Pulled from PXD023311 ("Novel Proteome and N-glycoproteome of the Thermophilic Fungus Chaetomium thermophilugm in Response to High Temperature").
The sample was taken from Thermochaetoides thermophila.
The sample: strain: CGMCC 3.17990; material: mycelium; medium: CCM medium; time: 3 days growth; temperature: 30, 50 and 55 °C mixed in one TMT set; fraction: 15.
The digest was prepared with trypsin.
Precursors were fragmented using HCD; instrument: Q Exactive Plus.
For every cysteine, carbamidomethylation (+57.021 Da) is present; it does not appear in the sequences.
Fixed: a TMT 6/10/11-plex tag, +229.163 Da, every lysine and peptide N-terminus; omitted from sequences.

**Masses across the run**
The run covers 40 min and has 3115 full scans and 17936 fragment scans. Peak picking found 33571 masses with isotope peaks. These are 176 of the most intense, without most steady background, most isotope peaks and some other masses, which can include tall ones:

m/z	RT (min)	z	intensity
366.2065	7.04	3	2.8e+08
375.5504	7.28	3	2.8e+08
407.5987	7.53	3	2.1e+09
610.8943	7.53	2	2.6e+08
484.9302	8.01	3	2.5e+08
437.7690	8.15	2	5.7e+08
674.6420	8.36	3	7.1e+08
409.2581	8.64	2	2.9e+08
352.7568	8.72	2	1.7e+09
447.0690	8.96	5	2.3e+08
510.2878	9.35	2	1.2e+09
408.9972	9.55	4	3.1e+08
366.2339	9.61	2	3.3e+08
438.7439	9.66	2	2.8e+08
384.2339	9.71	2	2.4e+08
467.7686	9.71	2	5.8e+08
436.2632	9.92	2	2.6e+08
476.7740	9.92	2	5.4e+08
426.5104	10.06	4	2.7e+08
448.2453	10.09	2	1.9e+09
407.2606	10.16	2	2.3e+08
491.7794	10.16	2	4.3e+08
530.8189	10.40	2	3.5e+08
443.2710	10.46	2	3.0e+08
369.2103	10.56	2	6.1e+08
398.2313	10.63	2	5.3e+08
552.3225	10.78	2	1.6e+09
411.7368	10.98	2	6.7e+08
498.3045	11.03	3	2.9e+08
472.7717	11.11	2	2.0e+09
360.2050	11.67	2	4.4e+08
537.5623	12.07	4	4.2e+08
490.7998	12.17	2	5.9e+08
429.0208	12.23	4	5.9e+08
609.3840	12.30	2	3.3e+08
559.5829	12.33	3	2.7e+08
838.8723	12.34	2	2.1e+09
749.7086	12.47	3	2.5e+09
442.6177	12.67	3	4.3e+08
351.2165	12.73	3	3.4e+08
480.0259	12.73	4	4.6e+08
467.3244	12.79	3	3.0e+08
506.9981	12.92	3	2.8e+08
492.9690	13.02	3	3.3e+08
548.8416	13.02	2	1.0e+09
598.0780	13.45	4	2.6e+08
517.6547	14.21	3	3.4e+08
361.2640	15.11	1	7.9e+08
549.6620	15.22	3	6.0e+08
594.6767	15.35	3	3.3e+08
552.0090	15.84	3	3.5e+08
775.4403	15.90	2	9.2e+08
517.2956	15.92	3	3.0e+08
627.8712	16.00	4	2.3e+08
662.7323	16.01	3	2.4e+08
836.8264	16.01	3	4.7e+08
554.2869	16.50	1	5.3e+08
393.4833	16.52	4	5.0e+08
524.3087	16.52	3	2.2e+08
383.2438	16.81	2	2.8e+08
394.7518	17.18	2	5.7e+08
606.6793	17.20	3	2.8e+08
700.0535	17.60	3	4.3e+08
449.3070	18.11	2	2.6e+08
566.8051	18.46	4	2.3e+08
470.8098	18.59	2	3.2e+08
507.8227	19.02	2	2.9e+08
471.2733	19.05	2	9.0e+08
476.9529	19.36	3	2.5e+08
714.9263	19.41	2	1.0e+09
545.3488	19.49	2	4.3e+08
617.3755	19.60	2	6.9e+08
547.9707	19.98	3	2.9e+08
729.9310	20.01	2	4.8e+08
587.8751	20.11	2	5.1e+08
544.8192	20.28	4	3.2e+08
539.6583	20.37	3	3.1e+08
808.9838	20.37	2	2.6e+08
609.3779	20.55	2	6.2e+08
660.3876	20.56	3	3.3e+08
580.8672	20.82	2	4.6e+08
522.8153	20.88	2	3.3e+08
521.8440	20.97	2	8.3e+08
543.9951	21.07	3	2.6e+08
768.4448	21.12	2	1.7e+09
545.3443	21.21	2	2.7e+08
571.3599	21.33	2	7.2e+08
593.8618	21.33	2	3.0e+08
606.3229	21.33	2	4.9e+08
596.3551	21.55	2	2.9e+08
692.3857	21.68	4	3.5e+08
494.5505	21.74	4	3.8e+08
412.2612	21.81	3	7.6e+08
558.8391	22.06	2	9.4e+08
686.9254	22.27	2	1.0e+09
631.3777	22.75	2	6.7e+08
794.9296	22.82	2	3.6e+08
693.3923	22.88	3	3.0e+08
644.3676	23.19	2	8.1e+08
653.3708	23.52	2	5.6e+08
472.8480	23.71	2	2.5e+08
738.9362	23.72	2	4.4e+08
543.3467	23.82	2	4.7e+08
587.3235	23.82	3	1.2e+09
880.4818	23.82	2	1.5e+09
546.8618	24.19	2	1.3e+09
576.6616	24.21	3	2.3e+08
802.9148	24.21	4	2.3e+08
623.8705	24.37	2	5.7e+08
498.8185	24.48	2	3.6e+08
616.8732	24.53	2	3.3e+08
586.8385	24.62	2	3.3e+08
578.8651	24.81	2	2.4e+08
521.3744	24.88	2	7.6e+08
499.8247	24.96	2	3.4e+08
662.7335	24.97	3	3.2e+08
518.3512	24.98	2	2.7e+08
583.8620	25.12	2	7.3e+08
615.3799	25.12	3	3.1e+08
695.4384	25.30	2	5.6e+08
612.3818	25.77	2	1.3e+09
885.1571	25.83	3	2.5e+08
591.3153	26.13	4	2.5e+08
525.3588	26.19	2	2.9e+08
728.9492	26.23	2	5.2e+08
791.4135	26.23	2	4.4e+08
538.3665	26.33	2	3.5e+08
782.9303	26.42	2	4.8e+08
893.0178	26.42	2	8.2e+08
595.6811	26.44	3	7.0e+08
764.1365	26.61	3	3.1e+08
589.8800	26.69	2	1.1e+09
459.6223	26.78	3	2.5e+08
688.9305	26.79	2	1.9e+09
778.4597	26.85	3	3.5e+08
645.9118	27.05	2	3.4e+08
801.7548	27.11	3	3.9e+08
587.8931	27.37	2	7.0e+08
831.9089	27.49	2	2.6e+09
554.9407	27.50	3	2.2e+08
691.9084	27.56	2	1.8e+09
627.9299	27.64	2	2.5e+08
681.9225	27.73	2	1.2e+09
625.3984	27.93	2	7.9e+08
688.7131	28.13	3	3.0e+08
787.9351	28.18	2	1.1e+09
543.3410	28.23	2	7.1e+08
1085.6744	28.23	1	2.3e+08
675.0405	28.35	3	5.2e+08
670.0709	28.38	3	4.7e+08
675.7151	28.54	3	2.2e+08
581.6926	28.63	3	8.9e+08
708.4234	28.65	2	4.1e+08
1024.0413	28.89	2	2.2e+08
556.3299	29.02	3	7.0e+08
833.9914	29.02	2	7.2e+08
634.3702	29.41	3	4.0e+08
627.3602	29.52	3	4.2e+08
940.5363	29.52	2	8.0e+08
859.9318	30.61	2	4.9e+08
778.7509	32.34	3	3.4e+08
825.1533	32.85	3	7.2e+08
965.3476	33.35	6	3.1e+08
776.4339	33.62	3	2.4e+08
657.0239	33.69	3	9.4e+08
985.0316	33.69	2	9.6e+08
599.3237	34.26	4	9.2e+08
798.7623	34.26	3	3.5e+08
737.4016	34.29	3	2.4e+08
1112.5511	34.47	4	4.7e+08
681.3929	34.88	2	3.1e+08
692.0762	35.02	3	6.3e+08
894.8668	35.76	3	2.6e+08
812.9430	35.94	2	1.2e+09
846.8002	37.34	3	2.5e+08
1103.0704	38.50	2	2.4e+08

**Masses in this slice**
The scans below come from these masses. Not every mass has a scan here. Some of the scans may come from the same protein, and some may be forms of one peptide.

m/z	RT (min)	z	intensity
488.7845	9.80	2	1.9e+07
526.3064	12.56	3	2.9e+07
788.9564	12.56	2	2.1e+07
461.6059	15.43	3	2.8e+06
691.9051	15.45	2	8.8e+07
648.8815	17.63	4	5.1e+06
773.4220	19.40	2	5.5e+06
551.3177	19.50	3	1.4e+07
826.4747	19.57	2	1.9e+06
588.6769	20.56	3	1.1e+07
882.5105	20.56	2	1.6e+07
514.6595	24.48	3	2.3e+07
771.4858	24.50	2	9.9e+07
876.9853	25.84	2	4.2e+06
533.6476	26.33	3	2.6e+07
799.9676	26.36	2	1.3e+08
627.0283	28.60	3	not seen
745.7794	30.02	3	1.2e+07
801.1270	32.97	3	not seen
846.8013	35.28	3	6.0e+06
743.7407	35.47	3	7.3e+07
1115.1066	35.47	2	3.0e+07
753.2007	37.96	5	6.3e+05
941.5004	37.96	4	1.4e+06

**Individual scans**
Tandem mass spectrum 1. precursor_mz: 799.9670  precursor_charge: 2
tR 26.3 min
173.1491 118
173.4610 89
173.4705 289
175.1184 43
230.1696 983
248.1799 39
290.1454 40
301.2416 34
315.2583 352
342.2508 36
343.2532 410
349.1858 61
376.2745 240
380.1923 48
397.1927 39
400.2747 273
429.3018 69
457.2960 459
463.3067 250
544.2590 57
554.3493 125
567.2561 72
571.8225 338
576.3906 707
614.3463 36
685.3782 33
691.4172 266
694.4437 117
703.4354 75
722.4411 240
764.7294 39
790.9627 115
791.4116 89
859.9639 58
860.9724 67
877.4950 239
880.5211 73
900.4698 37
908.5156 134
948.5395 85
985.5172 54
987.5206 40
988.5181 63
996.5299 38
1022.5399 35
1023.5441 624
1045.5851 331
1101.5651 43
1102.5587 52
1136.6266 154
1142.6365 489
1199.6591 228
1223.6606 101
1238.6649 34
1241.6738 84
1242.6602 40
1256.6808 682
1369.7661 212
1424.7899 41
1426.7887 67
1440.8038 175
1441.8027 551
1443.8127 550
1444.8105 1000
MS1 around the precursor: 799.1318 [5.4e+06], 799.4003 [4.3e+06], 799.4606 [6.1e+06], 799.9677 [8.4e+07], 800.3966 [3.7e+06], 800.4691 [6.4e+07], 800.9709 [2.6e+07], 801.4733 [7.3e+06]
Peak labels:
mz,ion
376.2745,y1
463.3067,y2
576.3906,y3
691.4172,y4
877.4950,y5
948.5395,y6
1045.5851,y7
1142.6365,y8
571.8225,y8²⁺
1199.6591,y9
1256.6808,y10
343.2532,b1
400.2747,b2
457.2960,b3
554.3493,b4
722.4411,b6
908.5156,b7
1023.5441,b8
1136.6266,b9
1223.6606,b10
1238.6649,y10-H2O
315.2583,a1
429.3018,a3
694.4437,a6
880.5211,a7
790.9627,parent-H2O²⁺
567.2561,internal-PPAWD
230.1696,whole tag
Putative peptide: IGGPPAWDLSK (confidence 99%)

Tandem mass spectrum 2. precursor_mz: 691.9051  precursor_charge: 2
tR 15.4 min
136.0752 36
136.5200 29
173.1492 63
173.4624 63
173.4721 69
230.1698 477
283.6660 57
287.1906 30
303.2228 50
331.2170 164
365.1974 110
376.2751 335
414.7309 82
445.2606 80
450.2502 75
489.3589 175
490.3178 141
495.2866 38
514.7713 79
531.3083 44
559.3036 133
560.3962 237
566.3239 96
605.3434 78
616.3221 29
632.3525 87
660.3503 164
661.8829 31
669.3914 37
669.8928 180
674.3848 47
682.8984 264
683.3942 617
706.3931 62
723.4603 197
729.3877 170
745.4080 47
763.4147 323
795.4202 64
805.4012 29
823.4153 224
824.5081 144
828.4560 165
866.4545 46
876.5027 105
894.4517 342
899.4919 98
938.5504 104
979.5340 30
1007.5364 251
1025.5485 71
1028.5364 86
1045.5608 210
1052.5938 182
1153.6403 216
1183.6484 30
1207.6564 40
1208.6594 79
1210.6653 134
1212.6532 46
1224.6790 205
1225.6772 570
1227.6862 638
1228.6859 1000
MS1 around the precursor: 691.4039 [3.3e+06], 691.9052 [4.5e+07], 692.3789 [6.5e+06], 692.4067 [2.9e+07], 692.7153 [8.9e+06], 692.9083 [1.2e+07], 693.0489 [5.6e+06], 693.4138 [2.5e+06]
Peak labels:
mz,ion
376.2751,y1
489.3589,y2
560.3962,y3
723.4603,y4
824.5081,y5
938.5504,y6
1052.5938,y7
331.2170,b1
445.2606,b2
559.3036,b3
660.3503,b4
823.4153,b5
894.4517,b6
1007.5364,b7
805.4012,b5-H2O
303.2228,a1
531.3083,a3
632.3525,a4
795.4202,a5
866.4545,a6
979.5340,a7
682.8984,parent-H2O²⁺
683.3942,parent-NH3²⁺
136.0752,imm Y
230.1698,whole tag
Putative peptide: TNNTYALK (confidence 99%)

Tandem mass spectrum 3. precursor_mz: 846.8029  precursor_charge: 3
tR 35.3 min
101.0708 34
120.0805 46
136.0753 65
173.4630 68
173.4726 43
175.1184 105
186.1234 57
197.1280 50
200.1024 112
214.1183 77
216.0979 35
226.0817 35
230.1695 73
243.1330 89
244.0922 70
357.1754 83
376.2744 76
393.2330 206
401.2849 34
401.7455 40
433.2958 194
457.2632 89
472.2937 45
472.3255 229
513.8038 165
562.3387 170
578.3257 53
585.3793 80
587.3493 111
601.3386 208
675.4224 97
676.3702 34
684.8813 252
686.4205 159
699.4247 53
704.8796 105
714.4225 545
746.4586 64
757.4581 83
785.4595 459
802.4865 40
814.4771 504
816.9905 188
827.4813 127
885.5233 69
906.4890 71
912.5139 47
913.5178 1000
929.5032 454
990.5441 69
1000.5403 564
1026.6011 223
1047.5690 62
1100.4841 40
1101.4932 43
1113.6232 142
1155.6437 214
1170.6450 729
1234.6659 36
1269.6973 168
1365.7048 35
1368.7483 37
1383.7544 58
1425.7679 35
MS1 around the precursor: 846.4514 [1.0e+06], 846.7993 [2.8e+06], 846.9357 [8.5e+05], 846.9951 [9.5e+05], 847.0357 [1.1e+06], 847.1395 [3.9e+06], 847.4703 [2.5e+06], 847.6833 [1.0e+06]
Peak labels:
mz,ion
175.1184,y1
401.2849,y3
472.3255,y4
587.3493,y5
686.4205,y6
757.4581,y7
814.4771,y8
929.5032,y9
1000.5403,y10
1113.6232,y11
1170.6450,y12
1383.7544,y14
472.2937,b2
601.3386,b3
714.4225,b4
785.4595,b5
913.5178,b6
1026.6011,b7
1155.6437,b8
1269.6973,b9
1368.7483,b10
1425.7679,b11
885.5233,a6
186.1234,internal-NV-CO
200.1024,internal-AQ
214.1183,internal-NV
216.0979,internal-EN-CO
226.0817,internal-EN-H2O
243.1330,internal-EI
244.0922,internal-EN
357.1754,internal-LEN
101.0708,imm Q
230.1695,whole tag
Putative peptide: LEEIAQLENVGLADGAVDALIR (confidence 99%)

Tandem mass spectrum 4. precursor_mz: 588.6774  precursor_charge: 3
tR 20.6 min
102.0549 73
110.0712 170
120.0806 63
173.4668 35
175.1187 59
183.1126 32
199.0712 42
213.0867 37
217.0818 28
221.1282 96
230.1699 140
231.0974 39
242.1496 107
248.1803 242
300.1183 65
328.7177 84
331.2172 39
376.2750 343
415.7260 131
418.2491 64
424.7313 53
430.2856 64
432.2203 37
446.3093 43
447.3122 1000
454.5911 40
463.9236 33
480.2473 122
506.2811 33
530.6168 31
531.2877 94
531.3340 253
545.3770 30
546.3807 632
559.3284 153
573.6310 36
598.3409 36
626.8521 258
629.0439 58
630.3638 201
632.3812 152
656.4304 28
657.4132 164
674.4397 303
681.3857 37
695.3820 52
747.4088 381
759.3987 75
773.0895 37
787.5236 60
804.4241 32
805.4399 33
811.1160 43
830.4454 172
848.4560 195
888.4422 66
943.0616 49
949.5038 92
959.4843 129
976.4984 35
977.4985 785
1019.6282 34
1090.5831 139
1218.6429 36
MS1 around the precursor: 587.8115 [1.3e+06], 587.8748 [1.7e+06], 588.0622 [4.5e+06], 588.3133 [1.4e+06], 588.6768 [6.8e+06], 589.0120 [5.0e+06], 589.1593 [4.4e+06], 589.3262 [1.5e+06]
Peak labels:
mz,ion
376.2750,y1
447.3122,y2
546.3807,y3
674.4397,y4
787.5236,y5
418.2491,b2
531.3340,b3
632.3812,b4
747.4088,b5
848.4560,b6
977.4985,b7
1090.5831,b8
1218.6429,b9
430.2856,y2-NH3
656.4304,y4-H2O
657.4132,y4-NH3
830.4454,b6-H2O
959.4843,b7-H2O
949.5038,a7
199.0712,internal-TD-H2O
213.0867,internal-TE-H2O
217.0818,internal-TD
231.0974,internal-TE
242.1496,internal-LQ
102.0549,imm E
230.1699,whole tag
Putative peptide: STITDTELQVAK (confidence 99%)

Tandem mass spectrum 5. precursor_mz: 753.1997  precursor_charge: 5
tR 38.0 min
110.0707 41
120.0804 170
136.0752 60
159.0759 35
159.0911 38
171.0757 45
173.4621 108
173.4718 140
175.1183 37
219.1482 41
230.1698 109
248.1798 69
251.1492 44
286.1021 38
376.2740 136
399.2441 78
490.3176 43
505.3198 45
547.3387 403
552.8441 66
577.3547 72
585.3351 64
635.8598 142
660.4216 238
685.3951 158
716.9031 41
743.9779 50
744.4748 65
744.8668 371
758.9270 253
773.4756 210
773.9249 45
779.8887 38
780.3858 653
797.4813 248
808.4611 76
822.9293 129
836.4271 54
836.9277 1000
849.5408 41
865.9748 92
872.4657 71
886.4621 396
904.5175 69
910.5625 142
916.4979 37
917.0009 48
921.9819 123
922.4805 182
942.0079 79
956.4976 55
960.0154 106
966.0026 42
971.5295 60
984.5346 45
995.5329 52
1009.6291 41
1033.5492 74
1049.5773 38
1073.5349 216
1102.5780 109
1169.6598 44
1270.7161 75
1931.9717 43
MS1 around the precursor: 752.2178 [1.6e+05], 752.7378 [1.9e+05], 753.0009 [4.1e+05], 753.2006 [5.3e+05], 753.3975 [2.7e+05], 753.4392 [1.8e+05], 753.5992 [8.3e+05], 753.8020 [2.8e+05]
Peak labels:
mz,ion
376.2740,y1
490.3176,y2
547.3387,y3
660.4216,y4
797.4813,y5
399.2441,y5²⁺
910.5625,y6
1009.6291,y7
505.3198,y7²⁺
1169.6598,y8
585.3351,y8²⁺
1270.7161,y9
635.8598,y9²⁺
685.3951,y10²⁺
758.9270,y11²⁺
808.4611,y12²⁺
865.9748,y13²⁺
916.4979,y14²⁺
960.0154,y15²⁺
995.5329,y16²⁺
971.5295,b7
744.8668,b11²⁺
780.3858,b12²⁺
836.9277,b13²⁺
886.4621,b14²⁺
921.9819,b15²⁺
1073.5349,b18²⁺
956.4976,b16-H2O²⁺
159.0759,internal-AS
251.1492,internal-LH
110.0707,imm H
120.0804,imm F
230.1698,whole tag
917.0009,y14²⁺ isotope
922.4805,b15²⁺ isotope
Putative peptide: IQSQAVDRDMDALVASTDVFVTCVLHIGNK with an M+1 precursor (confidence 98%)

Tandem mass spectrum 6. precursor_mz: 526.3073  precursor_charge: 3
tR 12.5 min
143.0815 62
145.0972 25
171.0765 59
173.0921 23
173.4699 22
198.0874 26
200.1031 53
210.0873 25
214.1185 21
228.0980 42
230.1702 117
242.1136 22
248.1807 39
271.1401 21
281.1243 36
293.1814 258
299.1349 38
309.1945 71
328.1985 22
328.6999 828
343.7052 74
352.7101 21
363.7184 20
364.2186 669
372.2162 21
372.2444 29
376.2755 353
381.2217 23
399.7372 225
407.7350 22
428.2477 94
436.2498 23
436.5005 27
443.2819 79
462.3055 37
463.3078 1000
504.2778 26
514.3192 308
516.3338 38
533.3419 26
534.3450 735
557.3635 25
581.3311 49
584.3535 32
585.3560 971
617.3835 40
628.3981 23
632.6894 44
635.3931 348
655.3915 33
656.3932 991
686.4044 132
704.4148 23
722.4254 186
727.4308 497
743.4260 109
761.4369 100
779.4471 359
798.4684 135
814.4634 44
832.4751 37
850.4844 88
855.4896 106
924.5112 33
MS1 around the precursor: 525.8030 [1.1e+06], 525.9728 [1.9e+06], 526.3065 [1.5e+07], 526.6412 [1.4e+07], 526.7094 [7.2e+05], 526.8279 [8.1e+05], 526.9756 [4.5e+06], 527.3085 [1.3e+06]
Peak labels:
mz,ion
376.2755,y1
463.3078,y2
534.3450,y3
635.3931,y4
722.4254,y5
779.4471,y6
850.4844,y7
372.2444,b2
443.2819,b3
514.3192,b4
585.3560,b5
656.3932,b6
727.4308,b7
798.4684,b8
855.4896,b9
516.3338,y3-H2O
617.3835,y4-H2O
309.1945,y4-H2O²⁺
704.4148,y5-H2O
352.7101,y5-H2O²⁺
761.4369,y6-H2O
381.2217,y6-H2O²⁺
832.4751,y7-H2O
924.5112,b10-H2O
557.3635,a5
628.3981,a6
143.0815,internal-AA
145.0972,internal-TA-CO
173.0921,internal-TA
200.1031,internal-AAG
214.1185,internal-AAA
271.1401,internal-AAAG
230.1702,whole tag
Putative peptide: AAAAAAAAGSTASK (confidence 99%)

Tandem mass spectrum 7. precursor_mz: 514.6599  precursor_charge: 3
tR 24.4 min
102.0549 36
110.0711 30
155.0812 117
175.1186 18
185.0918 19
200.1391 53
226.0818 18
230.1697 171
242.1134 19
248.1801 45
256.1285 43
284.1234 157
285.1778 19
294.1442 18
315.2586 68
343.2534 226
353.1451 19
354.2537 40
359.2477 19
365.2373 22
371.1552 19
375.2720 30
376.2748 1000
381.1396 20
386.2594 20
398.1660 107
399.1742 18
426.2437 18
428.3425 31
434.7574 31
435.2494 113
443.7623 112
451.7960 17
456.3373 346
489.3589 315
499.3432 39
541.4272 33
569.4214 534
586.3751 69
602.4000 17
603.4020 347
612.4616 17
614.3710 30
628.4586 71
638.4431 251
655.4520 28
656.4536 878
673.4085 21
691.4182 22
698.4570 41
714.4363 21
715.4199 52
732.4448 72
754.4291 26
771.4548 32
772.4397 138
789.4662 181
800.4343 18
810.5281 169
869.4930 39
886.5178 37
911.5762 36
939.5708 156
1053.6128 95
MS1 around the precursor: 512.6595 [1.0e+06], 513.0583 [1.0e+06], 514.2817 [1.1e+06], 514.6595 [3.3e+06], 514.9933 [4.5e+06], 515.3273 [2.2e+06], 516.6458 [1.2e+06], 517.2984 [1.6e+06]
Peak labels:
mz,ion
376.2748,y1
489.3589,y2
603.4020,y3
732.4448,y4
789.4662,y5
886.5178,y6
443.7623,y6²⁺
343.2534,b1
456.3373,b2
569.4214,b3
656.4536,b4
810.5281,b6
939.5708,b7
1053.6128,b8
359.2477,y1-NH3
586.3751,y3-NH3
714.4363,y4-H2O
715.4199,y4-NH3
771.4548,y5-H2O
772.4397,y5-NH3
869.4930,y6-NH3
434.7574,y6-H2O²⁺
435.2494,y6-NH3²⁺
638.4431,b4-H2O
315.2586,a1
428.3425,a2
541.4272,a3
628.4586,a4
911.5762,a7
155.0812,internal-PG
185.0918,internal-SP
242.1134,internal-SPG
284.1234,internal-PGE
371.1552,internal-SPGE
398.1660,internal-PGEN
102.0549,imm E
230.1697,whole tag
Putative peptide: IILSPGENIK (confidence 99%)

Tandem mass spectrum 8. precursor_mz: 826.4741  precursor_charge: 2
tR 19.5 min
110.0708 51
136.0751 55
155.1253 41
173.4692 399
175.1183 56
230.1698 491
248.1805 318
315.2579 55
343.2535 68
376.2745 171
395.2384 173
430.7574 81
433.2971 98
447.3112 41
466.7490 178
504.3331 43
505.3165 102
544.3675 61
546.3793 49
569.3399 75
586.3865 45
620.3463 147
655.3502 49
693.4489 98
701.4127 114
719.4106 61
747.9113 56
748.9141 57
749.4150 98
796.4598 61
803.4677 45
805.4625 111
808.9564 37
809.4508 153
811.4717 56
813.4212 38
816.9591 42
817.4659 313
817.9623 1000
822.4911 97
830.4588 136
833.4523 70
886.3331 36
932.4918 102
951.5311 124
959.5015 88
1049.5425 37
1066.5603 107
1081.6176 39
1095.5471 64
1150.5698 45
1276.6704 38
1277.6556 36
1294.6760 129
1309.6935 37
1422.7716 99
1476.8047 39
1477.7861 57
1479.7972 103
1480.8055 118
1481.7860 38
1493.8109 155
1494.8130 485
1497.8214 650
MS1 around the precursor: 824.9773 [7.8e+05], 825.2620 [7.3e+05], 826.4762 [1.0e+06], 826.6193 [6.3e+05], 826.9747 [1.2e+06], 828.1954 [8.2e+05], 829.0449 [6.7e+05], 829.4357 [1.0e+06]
Peak labels:
mz,ion
376.2745,y1
433.2971,y2
546.3793,y3
693.4489,y4
822.4911,y5
951.5311,y6
1066.5603,y7
1309.6935,y9
655.3502,y9²⁺
343.2535,b1
586.3865,b3
701.4127,b4
830.4588,b5
959.5015,b6
1276.6704,b9
805.4625,y5-NH3
1049.5425,y7-NH3
315.2579,a1
817.4659,parent-H2O²⁺
817.9623,parent-NH3²⁺
230.1698,whole tag
Putative peptide: ISRDEEFLGK (confidence 99%)

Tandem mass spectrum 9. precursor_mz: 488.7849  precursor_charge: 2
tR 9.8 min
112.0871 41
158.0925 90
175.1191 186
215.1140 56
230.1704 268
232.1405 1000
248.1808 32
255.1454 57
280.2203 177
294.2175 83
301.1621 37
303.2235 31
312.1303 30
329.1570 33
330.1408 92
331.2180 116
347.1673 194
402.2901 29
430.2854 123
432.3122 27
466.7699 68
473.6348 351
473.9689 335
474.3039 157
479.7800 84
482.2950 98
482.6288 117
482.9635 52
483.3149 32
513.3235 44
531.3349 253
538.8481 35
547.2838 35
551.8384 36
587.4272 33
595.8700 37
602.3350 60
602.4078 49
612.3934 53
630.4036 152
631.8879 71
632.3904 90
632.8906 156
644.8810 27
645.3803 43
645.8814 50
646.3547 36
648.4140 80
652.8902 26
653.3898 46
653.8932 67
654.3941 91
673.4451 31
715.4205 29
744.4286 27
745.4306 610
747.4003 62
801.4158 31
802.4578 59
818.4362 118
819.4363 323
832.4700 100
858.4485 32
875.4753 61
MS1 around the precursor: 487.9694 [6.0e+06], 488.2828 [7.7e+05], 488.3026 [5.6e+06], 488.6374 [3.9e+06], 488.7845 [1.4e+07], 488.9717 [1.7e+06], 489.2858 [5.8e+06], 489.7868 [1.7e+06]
Peak labels:
mz,ion
175.1191,y1
232.1405,y2
347.1673,y3
547.2838,y5
646.3547,y6
331.2180,b1
430.2854,b2
531.3349,b3
630.4036,b4
745.4306,b5
802.4578,b6
158.0925,y1-NH3
215.1140,y2-NH3
329.1570,y3-H2O
330.1408,y3-NH3
513.3235,b3-H2O
612.3934,b4-H2O
303.2235,a1
402.2901,a2
602.4078,a4
479.7800,parent-H2O²⁺
112.0871,imm R-NH3
230.1704,whole tag
Putative peptide: TVTVN(+0.98)GR (confidence 99%)

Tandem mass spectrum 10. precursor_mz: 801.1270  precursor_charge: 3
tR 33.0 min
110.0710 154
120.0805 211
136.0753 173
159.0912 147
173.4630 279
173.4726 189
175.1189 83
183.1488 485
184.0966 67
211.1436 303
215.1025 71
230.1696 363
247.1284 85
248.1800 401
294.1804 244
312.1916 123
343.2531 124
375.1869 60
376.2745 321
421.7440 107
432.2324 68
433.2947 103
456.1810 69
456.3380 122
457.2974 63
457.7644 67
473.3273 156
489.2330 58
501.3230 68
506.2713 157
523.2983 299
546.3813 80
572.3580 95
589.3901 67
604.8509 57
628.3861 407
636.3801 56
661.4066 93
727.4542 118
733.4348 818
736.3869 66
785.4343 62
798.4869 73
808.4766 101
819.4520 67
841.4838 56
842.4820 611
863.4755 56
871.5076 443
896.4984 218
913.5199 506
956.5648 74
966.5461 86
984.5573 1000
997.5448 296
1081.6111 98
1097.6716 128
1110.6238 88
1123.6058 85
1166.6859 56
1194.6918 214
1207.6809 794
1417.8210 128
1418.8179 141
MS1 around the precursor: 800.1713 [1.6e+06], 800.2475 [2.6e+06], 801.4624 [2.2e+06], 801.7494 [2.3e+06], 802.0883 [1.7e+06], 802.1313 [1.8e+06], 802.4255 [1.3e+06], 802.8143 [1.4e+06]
Peak labels:
mz,ion
175.1189,y1
523.2983,y5
636.3801,y6
733.4348,y7
896.4984,y8
997.5448,y9
1110.6238,y10
1207.6809,y11
1417.8210,y13
343.2531,b1
456.3380,b2
628.3861,b4
727.4542,b5
842.4820,b6
913.5199,b7
984.5573,b8
1081.6111,b9
1194.6918,b10
506.2713,y5-NH3
966.5461,b8-H2O
956.5648,a8
183.1488,internal-PI-CO
211.1436,internal-PI
215.1025,internal-DV
294.1804,internal-PLT-H2O
312.1916,internal-PLT
136.0753,imm Y
230.1696,whole tag
1418.8179,y13 isotope
Putative peptide: LIGDVDAAPIPLTYPIPPGPR (confidence 99%)

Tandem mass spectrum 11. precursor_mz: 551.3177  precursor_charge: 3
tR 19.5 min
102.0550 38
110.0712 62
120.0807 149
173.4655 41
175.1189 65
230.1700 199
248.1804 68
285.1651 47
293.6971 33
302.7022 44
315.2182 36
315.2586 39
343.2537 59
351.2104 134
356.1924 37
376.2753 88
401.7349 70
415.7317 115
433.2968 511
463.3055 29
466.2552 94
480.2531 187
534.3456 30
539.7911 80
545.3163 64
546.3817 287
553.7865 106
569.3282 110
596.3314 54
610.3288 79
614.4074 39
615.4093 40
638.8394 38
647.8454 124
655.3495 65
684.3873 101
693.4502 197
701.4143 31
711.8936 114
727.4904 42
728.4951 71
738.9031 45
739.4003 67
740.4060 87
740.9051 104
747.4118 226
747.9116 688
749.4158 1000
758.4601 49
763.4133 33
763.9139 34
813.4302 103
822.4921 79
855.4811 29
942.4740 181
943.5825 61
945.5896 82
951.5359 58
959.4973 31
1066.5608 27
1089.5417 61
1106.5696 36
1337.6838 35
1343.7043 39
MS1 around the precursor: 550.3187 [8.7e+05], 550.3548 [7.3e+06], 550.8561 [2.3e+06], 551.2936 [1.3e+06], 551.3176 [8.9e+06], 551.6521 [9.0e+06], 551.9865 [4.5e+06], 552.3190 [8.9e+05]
The same neutral mass as scan 8, at another charge and at about the same time. Recurring here: that scan's y1, y2, y3, y4, y5, y6, y7 and y9²⁺.
Peak labels:
mz,ion
376.2753,y1
433.2968,y2
546.3817,y3
693.4502,y4
822.4921,y5
951.5359,y6
1066.5608,y7
356.1924,y7³⁺
655.3495,y9²⁺
343.2537,b1
293.6971,b3²⁺
701.4143,b4
351.2104,b4²⁺
415.7317,b5²⁺
959.4973,b6
480.2531,b6²⁺
1106.5696,b7
553.7865,b7²⁺
610.3288,b8²⁺
638.8394,b9²⁺
684.3873,b4-NH3
813.4302,b5-NH3
942.4740,b6-NH3
1089.5417,b7-NH3
315.2586,a1
545.3163,parent-H2O³⁺
102.0550,imm E
120.0807,imm F
230.1700,whole tag
Putative peptide: ISRDEEFLGK (confidence 99%)

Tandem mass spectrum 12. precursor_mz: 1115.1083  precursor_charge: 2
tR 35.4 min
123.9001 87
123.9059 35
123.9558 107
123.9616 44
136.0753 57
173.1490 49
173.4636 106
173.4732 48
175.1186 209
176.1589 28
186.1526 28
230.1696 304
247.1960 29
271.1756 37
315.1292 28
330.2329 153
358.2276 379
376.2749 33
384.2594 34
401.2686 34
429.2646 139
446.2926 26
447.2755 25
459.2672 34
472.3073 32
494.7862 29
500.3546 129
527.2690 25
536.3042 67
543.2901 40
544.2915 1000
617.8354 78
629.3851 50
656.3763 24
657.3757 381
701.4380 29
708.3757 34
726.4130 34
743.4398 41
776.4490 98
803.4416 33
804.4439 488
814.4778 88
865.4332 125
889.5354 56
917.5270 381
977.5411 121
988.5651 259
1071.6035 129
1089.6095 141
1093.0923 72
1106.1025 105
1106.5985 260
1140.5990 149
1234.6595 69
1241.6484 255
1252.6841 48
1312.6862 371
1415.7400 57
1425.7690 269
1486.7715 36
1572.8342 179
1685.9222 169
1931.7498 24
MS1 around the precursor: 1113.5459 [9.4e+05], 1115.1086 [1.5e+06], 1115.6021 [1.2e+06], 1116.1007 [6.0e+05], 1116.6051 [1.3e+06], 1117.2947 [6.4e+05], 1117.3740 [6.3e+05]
Peak labels:
mz,ion
175.1186,y1
500.3546,y4
743.4398,y6
814.4778,y7
977.5411,y8
1140.5990,y9
1241.6484,y10
1312.6862,y11
1425.7690,y12
1572.8342,y13
1685.9222,y14
358.2276,b1
429.2646,b2
544.2915,b3
657.3757,b4
804.4439,b5
917.5270,b6
988.5651,b7
1089.6095,b8
1252.6841,b9
1415.7400,b10
1486.7715,b11
271.1756,y2-NH3
384.2594,y3-NH3
726.4130,y6-NH3
527.2690,b3-NH3
1071.6035,b8-H2O
1234.6595,b9-H2O
330.2329,a1
401.2686,a2
629.3851,a4
776.4490,a5
889.5354,a6
1106.1025,parent-H2O²⁺
1106.5985,parent-NH3²⁺
315.1292,internal-ANE
136.0753,imm Y
230.1696,whole tag
Putative peptide: QADLFLATYYANEVLLR (confidence 99%)

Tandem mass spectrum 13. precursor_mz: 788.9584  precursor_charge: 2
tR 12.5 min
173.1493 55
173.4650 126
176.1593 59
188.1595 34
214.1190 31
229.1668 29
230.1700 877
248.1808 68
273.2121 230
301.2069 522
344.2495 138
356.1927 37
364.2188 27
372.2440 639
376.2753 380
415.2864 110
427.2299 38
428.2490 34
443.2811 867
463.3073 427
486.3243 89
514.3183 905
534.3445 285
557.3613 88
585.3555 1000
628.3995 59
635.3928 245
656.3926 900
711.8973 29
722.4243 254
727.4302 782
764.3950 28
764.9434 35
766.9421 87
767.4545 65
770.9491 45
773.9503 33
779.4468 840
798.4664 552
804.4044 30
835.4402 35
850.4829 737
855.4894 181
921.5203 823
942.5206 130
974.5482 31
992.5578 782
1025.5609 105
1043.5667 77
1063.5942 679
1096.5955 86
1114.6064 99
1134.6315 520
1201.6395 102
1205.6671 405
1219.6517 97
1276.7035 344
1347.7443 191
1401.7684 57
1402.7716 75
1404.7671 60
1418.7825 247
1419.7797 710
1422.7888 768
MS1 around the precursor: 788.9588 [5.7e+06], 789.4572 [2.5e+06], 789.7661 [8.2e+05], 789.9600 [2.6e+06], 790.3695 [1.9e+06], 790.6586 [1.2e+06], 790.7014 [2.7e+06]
The same neutral mass as scan 6, at another charge and at about the same time. Shared peaks include scan 6's b9, y1, y2, y3, y4, y5, y6 and y7.
Peak labels:
mz,ion
376.2753,y1
463.3073,y2
534.3445,y3
635.3928,y4
722.4243,y5
779.4468,y6
850.4829,y7
921.5203,y8
992.5578,y9
1063.5942,y10
1134.6315,y11
1205.6671,y12
1276.7035,y13
301.2069,b1
372.2440,b2
443.2811,b3
514.3183,b4
585.3555,b5
656.3926,b6
727.4302,b7
798.4664,b8
855.4894,b9
942.5206,b10
1043.5667,b11
1114.6064,b12
1201.6395,b13
974.5482,y9-H2O
1025.5609,b11-H2O
1096.5955,b12-H2O
273.2121,a1
344.2495,a2
415.2864,a3
486.3243,a4
557.3613,a5
628.3995,a6
214.1190,internal-AAA
230.1700,whole tag
Putative peptide: AAAAAAAAGSTASK (confidence 99%)

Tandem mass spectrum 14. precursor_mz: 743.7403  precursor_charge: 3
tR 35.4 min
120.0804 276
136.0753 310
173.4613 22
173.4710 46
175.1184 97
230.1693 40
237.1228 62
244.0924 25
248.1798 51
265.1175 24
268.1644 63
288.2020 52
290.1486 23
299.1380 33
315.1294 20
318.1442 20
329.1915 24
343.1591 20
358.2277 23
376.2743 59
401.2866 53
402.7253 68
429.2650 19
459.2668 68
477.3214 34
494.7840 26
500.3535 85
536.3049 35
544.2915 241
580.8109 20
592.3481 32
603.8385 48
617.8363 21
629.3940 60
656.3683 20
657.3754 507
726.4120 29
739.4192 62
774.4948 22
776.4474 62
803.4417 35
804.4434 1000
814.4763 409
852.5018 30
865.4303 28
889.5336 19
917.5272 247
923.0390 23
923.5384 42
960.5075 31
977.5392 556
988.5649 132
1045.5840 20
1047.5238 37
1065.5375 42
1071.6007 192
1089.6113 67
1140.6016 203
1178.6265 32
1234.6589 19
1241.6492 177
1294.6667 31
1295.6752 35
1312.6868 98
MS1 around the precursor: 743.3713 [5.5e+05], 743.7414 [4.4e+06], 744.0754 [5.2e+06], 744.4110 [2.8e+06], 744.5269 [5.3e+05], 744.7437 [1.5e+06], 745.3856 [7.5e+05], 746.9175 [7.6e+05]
The same neutral mass as scan 12, at another charge and at about the same time. The peaks in common include scan 12's b8, y1, y4, y7, y8, y9, y10 and y11.
Peak labels:
mz,ion
175.1184,y1
288.2020,y2
401.2866,y3
500.3535,y4
629.3940,y5
814.4763,y7
977.5392,y8
1140.6016,y9
1241.6492,y10
1312.6868,y11
358.2277,b1
429.2650,b2
544.2915,b3
657.3754,b4
804.4434,b5
917.5272,b6
988.5649,b7
1089.6113,b8
726.4120,y6-NH3
960.5075,y8-NH3
1294.6667,y11-H2O
1071.6007,b8-H2O
1234.6589,b9-H2O
776.4474,a5
889.5336,a6
237.1228,internal-TY-CO
244.0924,internal-NE
265.1175,internal-TY
315.1294,internal-ANE
343.1591,internal-NEV
120.0804,imm F
136.0753,imm Y
230.1693,whole tag
1295.6752,y11-H2O isotope
Putative peptide: QADLFLATYYANEVLLR (confidence 99%)

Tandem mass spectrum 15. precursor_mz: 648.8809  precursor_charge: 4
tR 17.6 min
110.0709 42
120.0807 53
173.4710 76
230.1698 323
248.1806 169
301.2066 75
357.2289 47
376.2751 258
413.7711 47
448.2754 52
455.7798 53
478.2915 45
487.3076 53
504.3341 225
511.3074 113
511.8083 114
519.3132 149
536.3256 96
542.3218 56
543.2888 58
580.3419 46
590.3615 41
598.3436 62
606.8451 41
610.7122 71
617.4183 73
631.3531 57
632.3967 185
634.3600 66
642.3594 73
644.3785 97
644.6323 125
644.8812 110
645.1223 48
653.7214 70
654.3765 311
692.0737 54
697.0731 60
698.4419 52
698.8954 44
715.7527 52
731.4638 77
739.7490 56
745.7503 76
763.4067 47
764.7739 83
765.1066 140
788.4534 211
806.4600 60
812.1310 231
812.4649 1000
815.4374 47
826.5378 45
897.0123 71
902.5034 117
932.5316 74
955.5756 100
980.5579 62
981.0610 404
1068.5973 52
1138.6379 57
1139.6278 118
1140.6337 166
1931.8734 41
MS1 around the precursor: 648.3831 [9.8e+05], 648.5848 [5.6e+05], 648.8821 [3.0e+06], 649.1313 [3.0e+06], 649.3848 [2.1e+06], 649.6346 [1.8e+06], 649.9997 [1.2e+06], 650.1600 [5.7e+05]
Peak labels:
mz,ion
376.2751,y1
634.3600,y3
763.4067,y4
536.3256,y7³⁺
897.0123,y9²⁺
598.3436,y9³⁺
932.5316,y10²⁺
981.0610,y11²⁺
654.3765,y11³⁺
692.0737,y12³⁺
715.7527,y13³⁺
764.7739,y14³⁺
301.2066,b1
448.2754,b2
519.3132,b3
632.3967,b4
610.7122,b11³⁺
653.7214,b12³⁺
739.7490,b14³⁺
487.3076,y2-H2O
644.3785,parent-H2O⁴⁺
120.0807,imm F
230.1698,whole tag
644.6323,parent-H2O⁴⁺ isotope
644.8812,parent-H2O⁴⁺ 2nd isotope
765.1066,y14³⁺ isotope
Putative peptide: AFAIPAGEKKEEEEK (confidence 99%)

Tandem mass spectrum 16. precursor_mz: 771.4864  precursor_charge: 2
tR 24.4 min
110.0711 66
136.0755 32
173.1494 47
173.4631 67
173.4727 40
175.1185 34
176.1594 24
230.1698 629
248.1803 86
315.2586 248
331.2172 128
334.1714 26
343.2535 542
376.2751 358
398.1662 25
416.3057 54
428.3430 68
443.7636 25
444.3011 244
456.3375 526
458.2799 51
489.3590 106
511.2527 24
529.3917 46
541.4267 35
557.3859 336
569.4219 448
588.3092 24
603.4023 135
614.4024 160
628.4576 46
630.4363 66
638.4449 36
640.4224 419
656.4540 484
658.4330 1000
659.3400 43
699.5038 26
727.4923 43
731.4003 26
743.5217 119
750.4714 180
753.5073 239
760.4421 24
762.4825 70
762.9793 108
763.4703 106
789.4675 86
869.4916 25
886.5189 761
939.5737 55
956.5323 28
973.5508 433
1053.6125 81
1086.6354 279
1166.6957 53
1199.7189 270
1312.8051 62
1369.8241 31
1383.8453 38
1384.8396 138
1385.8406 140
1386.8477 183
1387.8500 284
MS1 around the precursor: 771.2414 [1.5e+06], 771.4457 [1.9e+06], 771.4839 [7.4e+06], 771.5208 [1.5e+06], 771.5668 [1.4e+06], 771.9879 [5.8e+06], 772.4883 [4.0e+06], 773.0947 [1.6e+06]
Same neutral mass as scan 7, at another charge and at about the same time. The peaks in common include scan 7's b7, b8, y1, y2, y3, y5, y6 and y6²⁺.
Peak labels:
mz,ion
376.2751,y1
489.3590,y2
603.4023,y3
789.4675,y5
886.5189,y6
443.7636,y6²⁺
973.5508,y7
1086.6354,y8
1199.7189,y9
343.2535,b1
456.3375,b2
569.4219,b3
656.4540,b4
753.5073,b5
939.5737,b7
1053.6125,b8
1166.6957,b9
869.4916,y6-NH3
956.5323,y7-NH3
638.4449,b4-H2O
315.2586,a1
428.3430,a2
541.4267,a3
628.4576,a4
762.4825,parent-H2O²⁺
762.9793,parent-NH3²⁺
398.1662,internal-PGEN
511.2527,internal-PGENI
230.1698,whole tag
Putative peptide: IILSPGENIK (confidence 99%)

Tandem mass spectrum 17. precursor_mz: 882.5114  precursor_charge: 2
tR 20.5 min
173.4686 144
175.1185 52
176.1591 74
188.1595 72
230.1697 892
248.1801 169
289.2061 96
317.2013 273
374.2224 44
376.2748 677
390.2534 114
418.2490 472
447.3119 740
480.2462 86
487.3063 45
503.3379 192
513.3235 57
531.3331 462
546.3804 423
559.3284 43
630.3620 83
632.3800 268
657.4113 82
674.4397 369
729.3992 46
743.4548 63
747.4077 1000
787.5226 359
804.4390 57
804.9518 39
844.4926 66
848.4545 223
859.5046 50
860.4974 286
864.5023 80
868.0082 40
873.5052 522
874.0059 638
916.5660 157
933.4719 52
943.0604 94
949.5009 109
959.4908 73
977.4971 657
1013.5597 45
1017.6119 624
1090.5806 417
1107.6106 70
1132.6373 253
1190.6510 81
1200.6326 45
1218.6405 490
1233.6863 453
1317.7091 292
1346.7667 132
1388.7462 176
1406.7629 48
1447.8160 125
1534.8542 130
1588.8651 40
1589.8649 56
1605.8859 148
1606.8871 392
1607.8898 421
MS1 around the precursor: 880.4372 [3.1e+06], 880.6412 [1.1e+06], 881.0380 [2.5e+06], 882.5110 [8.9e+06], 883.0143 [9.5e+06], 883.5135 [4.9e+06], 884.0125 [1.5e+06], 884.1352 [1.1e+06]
The same neutral mass as scan 4, at another charge and at about the same time. The peaks in common include scan 4's b7, b8, b9, y1, y2, y3, y4 and y5.
Peak labels:
mz,ion
376.2748,y1
447.3119,y2
546.3804,y3
674.4397,y4
787.5226,y5
916.5660,y6
1017.6119,y7
1132.6373,y8
1233.6863,y9
1346.7667,y10
1447.8160,y11
317.2013,b1
418.2490,b2
531.3331,b3
632.3800,b4
747.4077,b5
848.4545,b6
977.4971,b7
1090.5806,b8
1218.6405,b9
1317.7091,b10
1388.7462,b11
657.4113,y4-NH3
513.3235,b3-H2O
729.3992,b5-H2O
959.4908,b7-H2O
1200.6326,b9-H2O
289.2061,a1
390.2534,a2
503.3379,a3
949.5009,a7
1190.6510,a9
873.5052,parent-H2O²⁺
230.1697,whole tag
874.0059,parent-H2O²⁺ isotope
Putative peptide: STITDTELQVAK (confidence 99%)

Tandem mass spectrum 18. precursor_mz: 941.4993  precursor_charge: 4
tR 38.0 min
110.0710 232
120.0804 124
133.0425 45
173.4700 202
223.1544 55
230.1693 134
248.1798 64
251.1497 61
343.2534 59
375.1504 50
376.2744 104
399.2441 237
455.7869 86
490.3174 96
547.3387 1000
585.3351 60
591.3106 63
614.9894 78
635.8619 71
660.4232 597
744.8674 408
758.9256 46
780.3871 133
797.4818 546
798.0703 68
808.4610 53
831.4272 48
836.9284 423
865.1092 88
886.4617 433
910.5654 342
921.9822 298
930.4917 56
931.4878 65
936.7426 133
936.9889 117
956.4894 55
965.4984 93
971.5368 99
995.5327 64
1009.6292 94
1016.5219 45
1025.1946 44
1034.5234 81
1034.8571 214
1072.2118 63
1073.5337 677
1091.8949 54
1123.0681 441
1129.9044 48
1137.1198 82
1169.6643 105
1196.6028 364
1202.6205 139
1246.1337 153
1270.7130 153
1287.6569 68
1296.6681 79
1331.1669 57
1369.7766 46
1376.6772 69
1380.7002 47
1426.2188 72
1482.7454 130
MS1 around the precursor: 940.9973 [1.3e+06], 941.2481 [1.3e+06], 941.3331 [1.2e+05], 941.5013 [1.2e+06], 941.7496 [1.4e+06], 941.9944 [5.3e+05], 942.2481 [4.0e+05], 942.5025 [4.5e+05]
Peak labels:
mz,ion
376.2744,y1
490.3174,y2
547.3387,y3
660.4232,y4
797.4818,y5
399.2441,y5²⁺
910.5654,y6
455.7869,y6²⁺
1009.6292,y7
1169.6643,y8
585.3351,y8²⁺
1270.7130,y9
635.8619,y9²⁺
1369.7766,y10
758.9256,y11²⁺
808.4610,y12²⁺
995.5327,y16²⁺
1137.1198,y19²⁺
343.2534,b1
971.5368,b7
744.8674,b11²⁺
780.3871,b12²⁺
836.9284,b13²⁺
886.4617,b14²⁺
921.9822,b15²⁺
965.4984,b16²⁺
1073.5337,b18²⁺
1123.0681,b19²⁺
1196.6028,b20²⁺
1246.1337,b21²⁺
1296.6681,b22²⁺
1376.6772,b23²⁺
1426.2188,b24²⁺
1482.7454,b25²⁺
1034.5234,b26³⁺
1072.2118,b27³⁺
956.4894,b16-H2O²⁺
1287.6569,b22-H2O²⁺
936.7426,parent-NH3⁴⁺
223.1544,internal-LH-CO
251.1497,internal-LH
375.1504,internal-ASTD
110.0710,imm H
120.0804,imm F
133.0425,imm C(cam)
230.1693,whole tag
936.9889,parent-NH3⁴⁺ isotope
1034.8571,b26³⁺ isotope
Putative peptide: IQSQAVDRDMDALVASTDVFVTCVLHIGNK with an M+2 precursor (confidence 99%)

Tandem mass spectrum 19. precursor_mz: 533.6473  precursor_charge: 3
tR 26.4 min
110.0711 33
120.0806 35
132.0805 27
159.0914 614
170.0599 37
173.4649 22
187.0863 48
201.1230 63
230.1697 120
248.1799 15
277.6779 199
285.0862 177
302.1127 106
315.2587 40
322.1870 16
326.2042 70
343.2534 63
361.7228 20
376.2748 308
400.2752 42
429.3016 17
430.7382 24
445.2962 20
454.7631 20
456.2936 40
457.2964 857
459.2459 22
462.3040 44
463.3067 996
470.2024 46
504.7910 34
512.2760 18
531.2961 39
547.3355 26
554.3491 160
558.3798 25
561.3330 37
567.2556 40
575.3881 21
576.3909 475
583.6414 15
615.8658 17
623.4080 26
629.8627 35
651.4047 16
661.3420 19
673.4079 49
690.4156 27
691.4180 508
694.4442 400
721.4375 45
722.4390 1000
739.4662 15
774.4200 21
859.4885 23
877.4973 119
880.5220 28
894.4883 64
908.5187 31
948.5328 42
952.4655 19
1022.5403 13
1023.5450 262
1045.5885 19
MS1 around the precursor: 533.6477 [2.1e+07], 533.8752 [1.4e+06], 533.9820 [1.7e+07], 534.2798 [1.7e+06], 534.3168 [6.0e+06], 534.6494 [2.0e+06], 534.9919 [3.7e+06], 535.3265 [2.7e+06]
The same neutral mass as scan 1, at another charge and at about the same time. Shared peaks include scan 1's b8, y1, y2, y3, y4, y5, y6 and y7.
Peak labels:
mz,ion
376.2748,y1
463.3067,y2
576.3909,y3
691.4180,y4
877.4973,y5
948.5328,y6
1045.5885,y7
343.2534,b1
400.2752,b2
457.2964,b3
554.3491,b4
651.4047,b5
722.4390,b6
908.5187,b7
1023.5450,b8
445.2962,y2-H2O
558.3798,y3-H2O
673.4079,y4-H2O
859.4885,y5-H2O
430.7382,y5-NH3²⁺
315.2587,a1
429.3016,a3
623.4080,a5
694.4442,a6
880.5220,a7
201.1230,internal-LS
302.1127,internal-WD
470.2024,internal-PAWD
567.2556,internal-PPAWD
159.0914,imm W
230.1697,whole tag
Putative peptide: IGGPPAWDLSK (confidence 99%)

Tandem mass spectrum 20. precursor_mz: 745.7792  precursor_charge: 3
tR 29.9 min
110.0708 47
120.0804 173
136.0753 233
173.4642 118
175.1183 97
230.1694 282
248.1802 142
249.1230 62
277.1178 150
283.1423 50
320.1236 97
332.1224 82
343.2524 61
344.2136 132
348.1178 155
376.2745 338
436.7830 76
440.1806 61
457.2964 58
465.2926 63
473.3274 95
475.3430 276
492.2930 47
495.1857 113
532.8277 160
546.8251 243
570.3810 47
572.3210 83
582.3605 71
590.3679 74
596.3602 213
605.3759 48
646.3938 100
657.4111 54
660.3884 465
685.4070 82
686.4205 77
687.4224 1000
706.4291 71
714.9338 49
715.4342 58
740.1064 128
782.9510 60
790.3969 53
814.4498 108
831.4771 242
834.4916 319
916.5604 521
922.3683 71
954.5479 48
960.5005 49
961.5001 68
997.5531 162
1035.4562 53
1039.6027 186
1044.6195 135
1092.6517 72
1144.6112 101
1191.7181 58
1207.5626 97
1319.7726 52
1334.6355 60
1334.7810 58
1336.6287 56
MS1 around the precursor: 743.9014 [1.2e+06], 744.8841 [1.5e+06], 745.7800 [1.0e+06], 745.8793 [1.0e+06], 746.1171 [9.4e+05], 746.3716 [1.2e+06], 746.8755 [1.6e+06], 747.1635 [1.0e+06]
Peak labels:
mz,ion
175.1183,y1
492.2930,y4
605.3759,y5
706.4291,y6
916.5604,y8
1044.6195,y9
436.7830,b4²⁺
465.2926,b5²⁺
1092.6517,b6
546.8251,b6²⁺
1191.7181,b7
596.3602,b7²⁺
1319.7726,b8
660.3884,b8²⁺
740.1064,parent-NH3³⁺
120.0804,imm F
136.0753,imm Y
230.1694,whole tag
Putative peptide: VKGEGYVQPLTLGLFR (confidence 99%)

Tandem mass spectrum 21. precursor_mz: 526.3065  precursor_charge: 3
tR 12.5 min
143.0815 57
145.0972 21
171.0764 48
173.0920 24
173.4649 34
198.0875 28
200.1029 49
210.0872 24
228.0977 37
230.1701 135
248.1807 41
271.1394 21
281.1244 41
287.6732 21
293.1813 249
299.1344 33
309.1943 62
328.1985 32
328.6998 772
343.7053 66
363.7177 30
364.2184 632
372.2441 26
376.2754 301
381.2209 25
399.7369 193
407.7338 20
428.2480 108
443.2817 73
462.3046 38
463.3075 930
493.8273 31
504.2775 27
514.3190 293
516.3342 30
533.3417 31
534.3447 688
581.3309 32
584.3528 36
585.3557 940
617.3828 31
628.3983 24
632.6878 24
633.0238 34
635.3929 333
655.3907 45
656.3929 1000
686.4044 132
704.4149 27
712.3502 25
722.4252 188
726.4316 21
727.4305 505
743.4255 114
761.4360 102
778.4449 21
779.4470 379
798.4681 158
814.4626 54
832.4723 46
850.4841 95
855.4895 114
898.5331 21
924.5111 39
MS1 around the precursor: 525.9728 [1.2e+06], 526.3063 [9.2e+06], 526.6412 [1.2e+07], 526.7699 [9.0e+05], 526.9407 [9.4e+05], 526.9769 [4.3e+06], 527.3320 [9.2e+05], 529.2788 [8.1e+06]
Same precursor as scan 6 and at about the same time. Recurring here: that scan's b9, y1, y2, y3, y4, y5, y6 and y7.
Peak labels:
mz,ion
376.2754,y1
463.3075,y2
534.3447,y3
635.3929,y4
722.4252,y5
779.4470,y6
850.4841,y7
372.2441,b2
443.2817,b3
514.3190,b4
585.3557,b5
656.3929,b6
727.4305,b7
798.4681,b8
855.4895,b9
516.3342,y3-H2O
617.3828,y4-H2O
309.1943,y4-H2O²⁺
704.4149,y5-H2O
761.4360,y6-H2O
381.2209,y6-H2O²⁺
832.4723,y7-H2O
924.5111,b10-H2O
628.3983,a6
143.0815,internal-AA
145.0972,internal-TA-CO
173.0920,internal-TA
200.1029,internal-AAG
271.1394,internal-AAAG
230.1701,whole tag
Putative peptide: AAAAAAAAGSTASK (confidence 99%)

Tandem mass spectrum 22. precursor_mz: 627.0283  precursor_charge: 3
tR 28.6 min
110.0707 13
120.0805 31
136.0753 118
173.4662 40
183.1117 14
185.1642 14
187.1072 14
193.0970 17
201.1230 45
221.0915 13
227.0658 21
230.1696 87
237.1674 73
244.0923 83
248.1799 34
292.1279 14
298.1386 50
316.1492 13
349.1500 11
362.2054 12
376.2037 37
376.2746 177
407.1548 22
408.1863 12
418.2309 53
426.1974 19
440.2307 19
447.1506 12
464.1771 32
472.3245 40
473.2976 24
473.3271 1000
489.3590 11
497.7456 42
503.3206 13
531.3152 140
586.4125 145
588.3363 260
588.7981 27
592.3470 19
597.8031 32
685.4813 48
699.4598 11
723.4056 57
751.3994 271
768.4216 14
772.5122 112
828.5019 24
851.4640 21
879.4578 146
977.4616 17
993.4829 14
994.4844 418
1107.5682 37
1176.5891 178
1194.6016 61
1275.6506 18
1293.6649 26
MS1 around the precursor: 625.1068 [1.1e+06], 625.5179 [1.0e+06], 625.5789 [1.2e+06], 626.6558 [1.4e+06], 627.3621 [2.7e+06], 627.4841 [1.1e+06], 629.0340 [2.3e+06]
Peak labels:
mz,ion
376.2746,y1
473.3271,y2
237.1674,y2²⁺
586.4125,y3
685.4813,y4
772.5122,y5
418.2309,b2
531.3152,b3
588.3363,b4
751.3994,b5
879.4578,b6
994.4844,b7
1107.5682,b8
1194.6016,b9
1293.6649,b10
977.4616,b7-NH3
1176.5891,b9-H2O
1275.6506,b10-H2O
503.3206,a3
723.4056,a5
851.4640,a6
183.1117,internal-IS-H2O
187.1072,internal-SV
193.0970,internal-GY-CO
201.1230,internal-IS
221.0915,internal-GY
244.0923,internal-QD
292.1279,internal-YQ
298.1386,internal-DIS-H2O
316.1492,internal-DIS
349.1500,internal-GYQ
407.1548,internal-YQD
464.1771,internal-GYQD
136.0753,imm Y
230.1696,whole tag
Putative peptide: GMIGYQDISVIPK (confidence 99%)

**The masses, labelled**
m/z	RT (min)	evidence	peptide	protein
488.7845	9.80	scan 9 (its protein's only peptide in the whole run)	TVTVN(+0.98)GR	Putative pyridoxal phosphate binding protein (G0SG06) (rests on one peptide)
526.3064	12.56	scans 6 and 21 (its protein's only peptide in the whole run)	AAAAAAAAGSTASK	Dolichol phosphate-mannose biosynthesis regulatory protein (G0S5X0) (rests on one peptide)
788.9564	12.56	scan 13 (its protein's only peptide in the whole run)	AAAAAAAAGSTASK	Dolichol phosphate-mannose biosynthesis regulatory protein (G0S5X0) (rests on one peptide)
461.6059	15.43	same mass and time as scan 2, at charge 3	TNNTYALK	Putative curved DNA-binding protein (G0S4S7)
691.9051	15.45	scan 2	TNNTYALK	Putative curved DNA-binding protein (G0S4S7)
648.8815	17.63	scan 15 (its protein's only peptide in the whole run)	AFAIPAGEKKEEEEK	Uncharacterized protein (G0S537) (rests on one peptide)
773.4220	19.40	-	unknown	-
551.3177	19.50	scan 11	ISRDEEFLGK	Glutathione synthetase (G0S540)
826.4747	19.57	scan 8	ISRDEEFLGK	Glutathione synthetase (G0S540)
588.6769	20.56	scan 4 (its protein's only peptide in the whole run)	STITDTELQVAK	Calcofluor white hypersensitive protein (G0S388) (rests on one peptide)
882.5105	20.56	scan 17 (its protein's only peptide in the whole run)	STITDTELQVAK	Calcofluor white hypersensitive protein (G0S388) (rests on one peptide)
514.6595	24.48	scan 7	IILSPGENIK	Putative curved DNA-binding protein (G0S4S7)
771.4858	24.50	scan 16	IILSPGENIK	Putative curved DNA-binding protein (G0S4S7)
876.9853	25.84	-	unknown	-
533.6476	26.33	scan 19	IGGPPAWDLSK	Putative curved DNA-binding protein (G0S4S7)
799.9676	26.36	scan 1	IGGPPAWDLSK	Putative curved DNA-binding protein (G0S4S7)
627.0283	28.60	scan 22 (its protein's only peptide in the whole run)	GMIGYQDISVIPK	Hydrolase-like protein (G0S2A8) (rests on one peptide)
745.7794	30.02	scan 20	VKGEGYVQPLTLGLFR	Glutathione synthetase (G0S540)
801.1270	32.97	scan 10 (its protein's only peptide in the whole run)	LIGDVDAAPIPLTYPIPPGPR	NADH-ubiquinone oxidoreductase 9.5 kDa subunit (G0RZZ2) (rests on one peptide)
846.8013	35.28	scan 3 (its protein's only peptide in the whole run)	LEEIAQLENVGLADGAVDALIR	Replication factor C subunit 2 (G0S0C1) (rests on one peptide)
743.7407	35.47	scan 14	QADLFLATYYANEVLLR	Putative curved DNA-binding protein (G0S4S7)
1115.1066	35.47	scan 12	QADLFLATYYANEVLLR	Putative curved DNA-binding protein (G0S4S7)
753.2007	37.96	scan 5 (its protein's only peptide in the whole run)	IQSQAVDRDMDALVASTDVFVTCVLHIGNK with an M+1 precursor	Putative cap-binding protein (G0SE05) (rests on one peptide)
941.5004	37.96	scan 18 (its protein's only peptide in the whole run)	IQSQAVDRDMDALVASTDVFVTCVLHIGNK with an M+2 precursor	Putative cap-binding protein (G0SE05) (rests on one peptide)

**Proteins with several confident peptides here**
- Scans 1, 2, 7, 12, 14, 16 and 19: 4 peptides of Putative curved DNA-binding protein (CTHT_0023380, G0S4S7, Chaetomium thermophilum). These scans cover residues 142-158, 223-232, 269-276 and 351-361 of its 415 residues.
- Scans 8, 11 and 20: 2 peptides of Glutathione synthetase (CTHT_0023990, G0S540, Chaetomium thermophilum). These scans cover residues 86-95 and 117-132 of its 508 residues.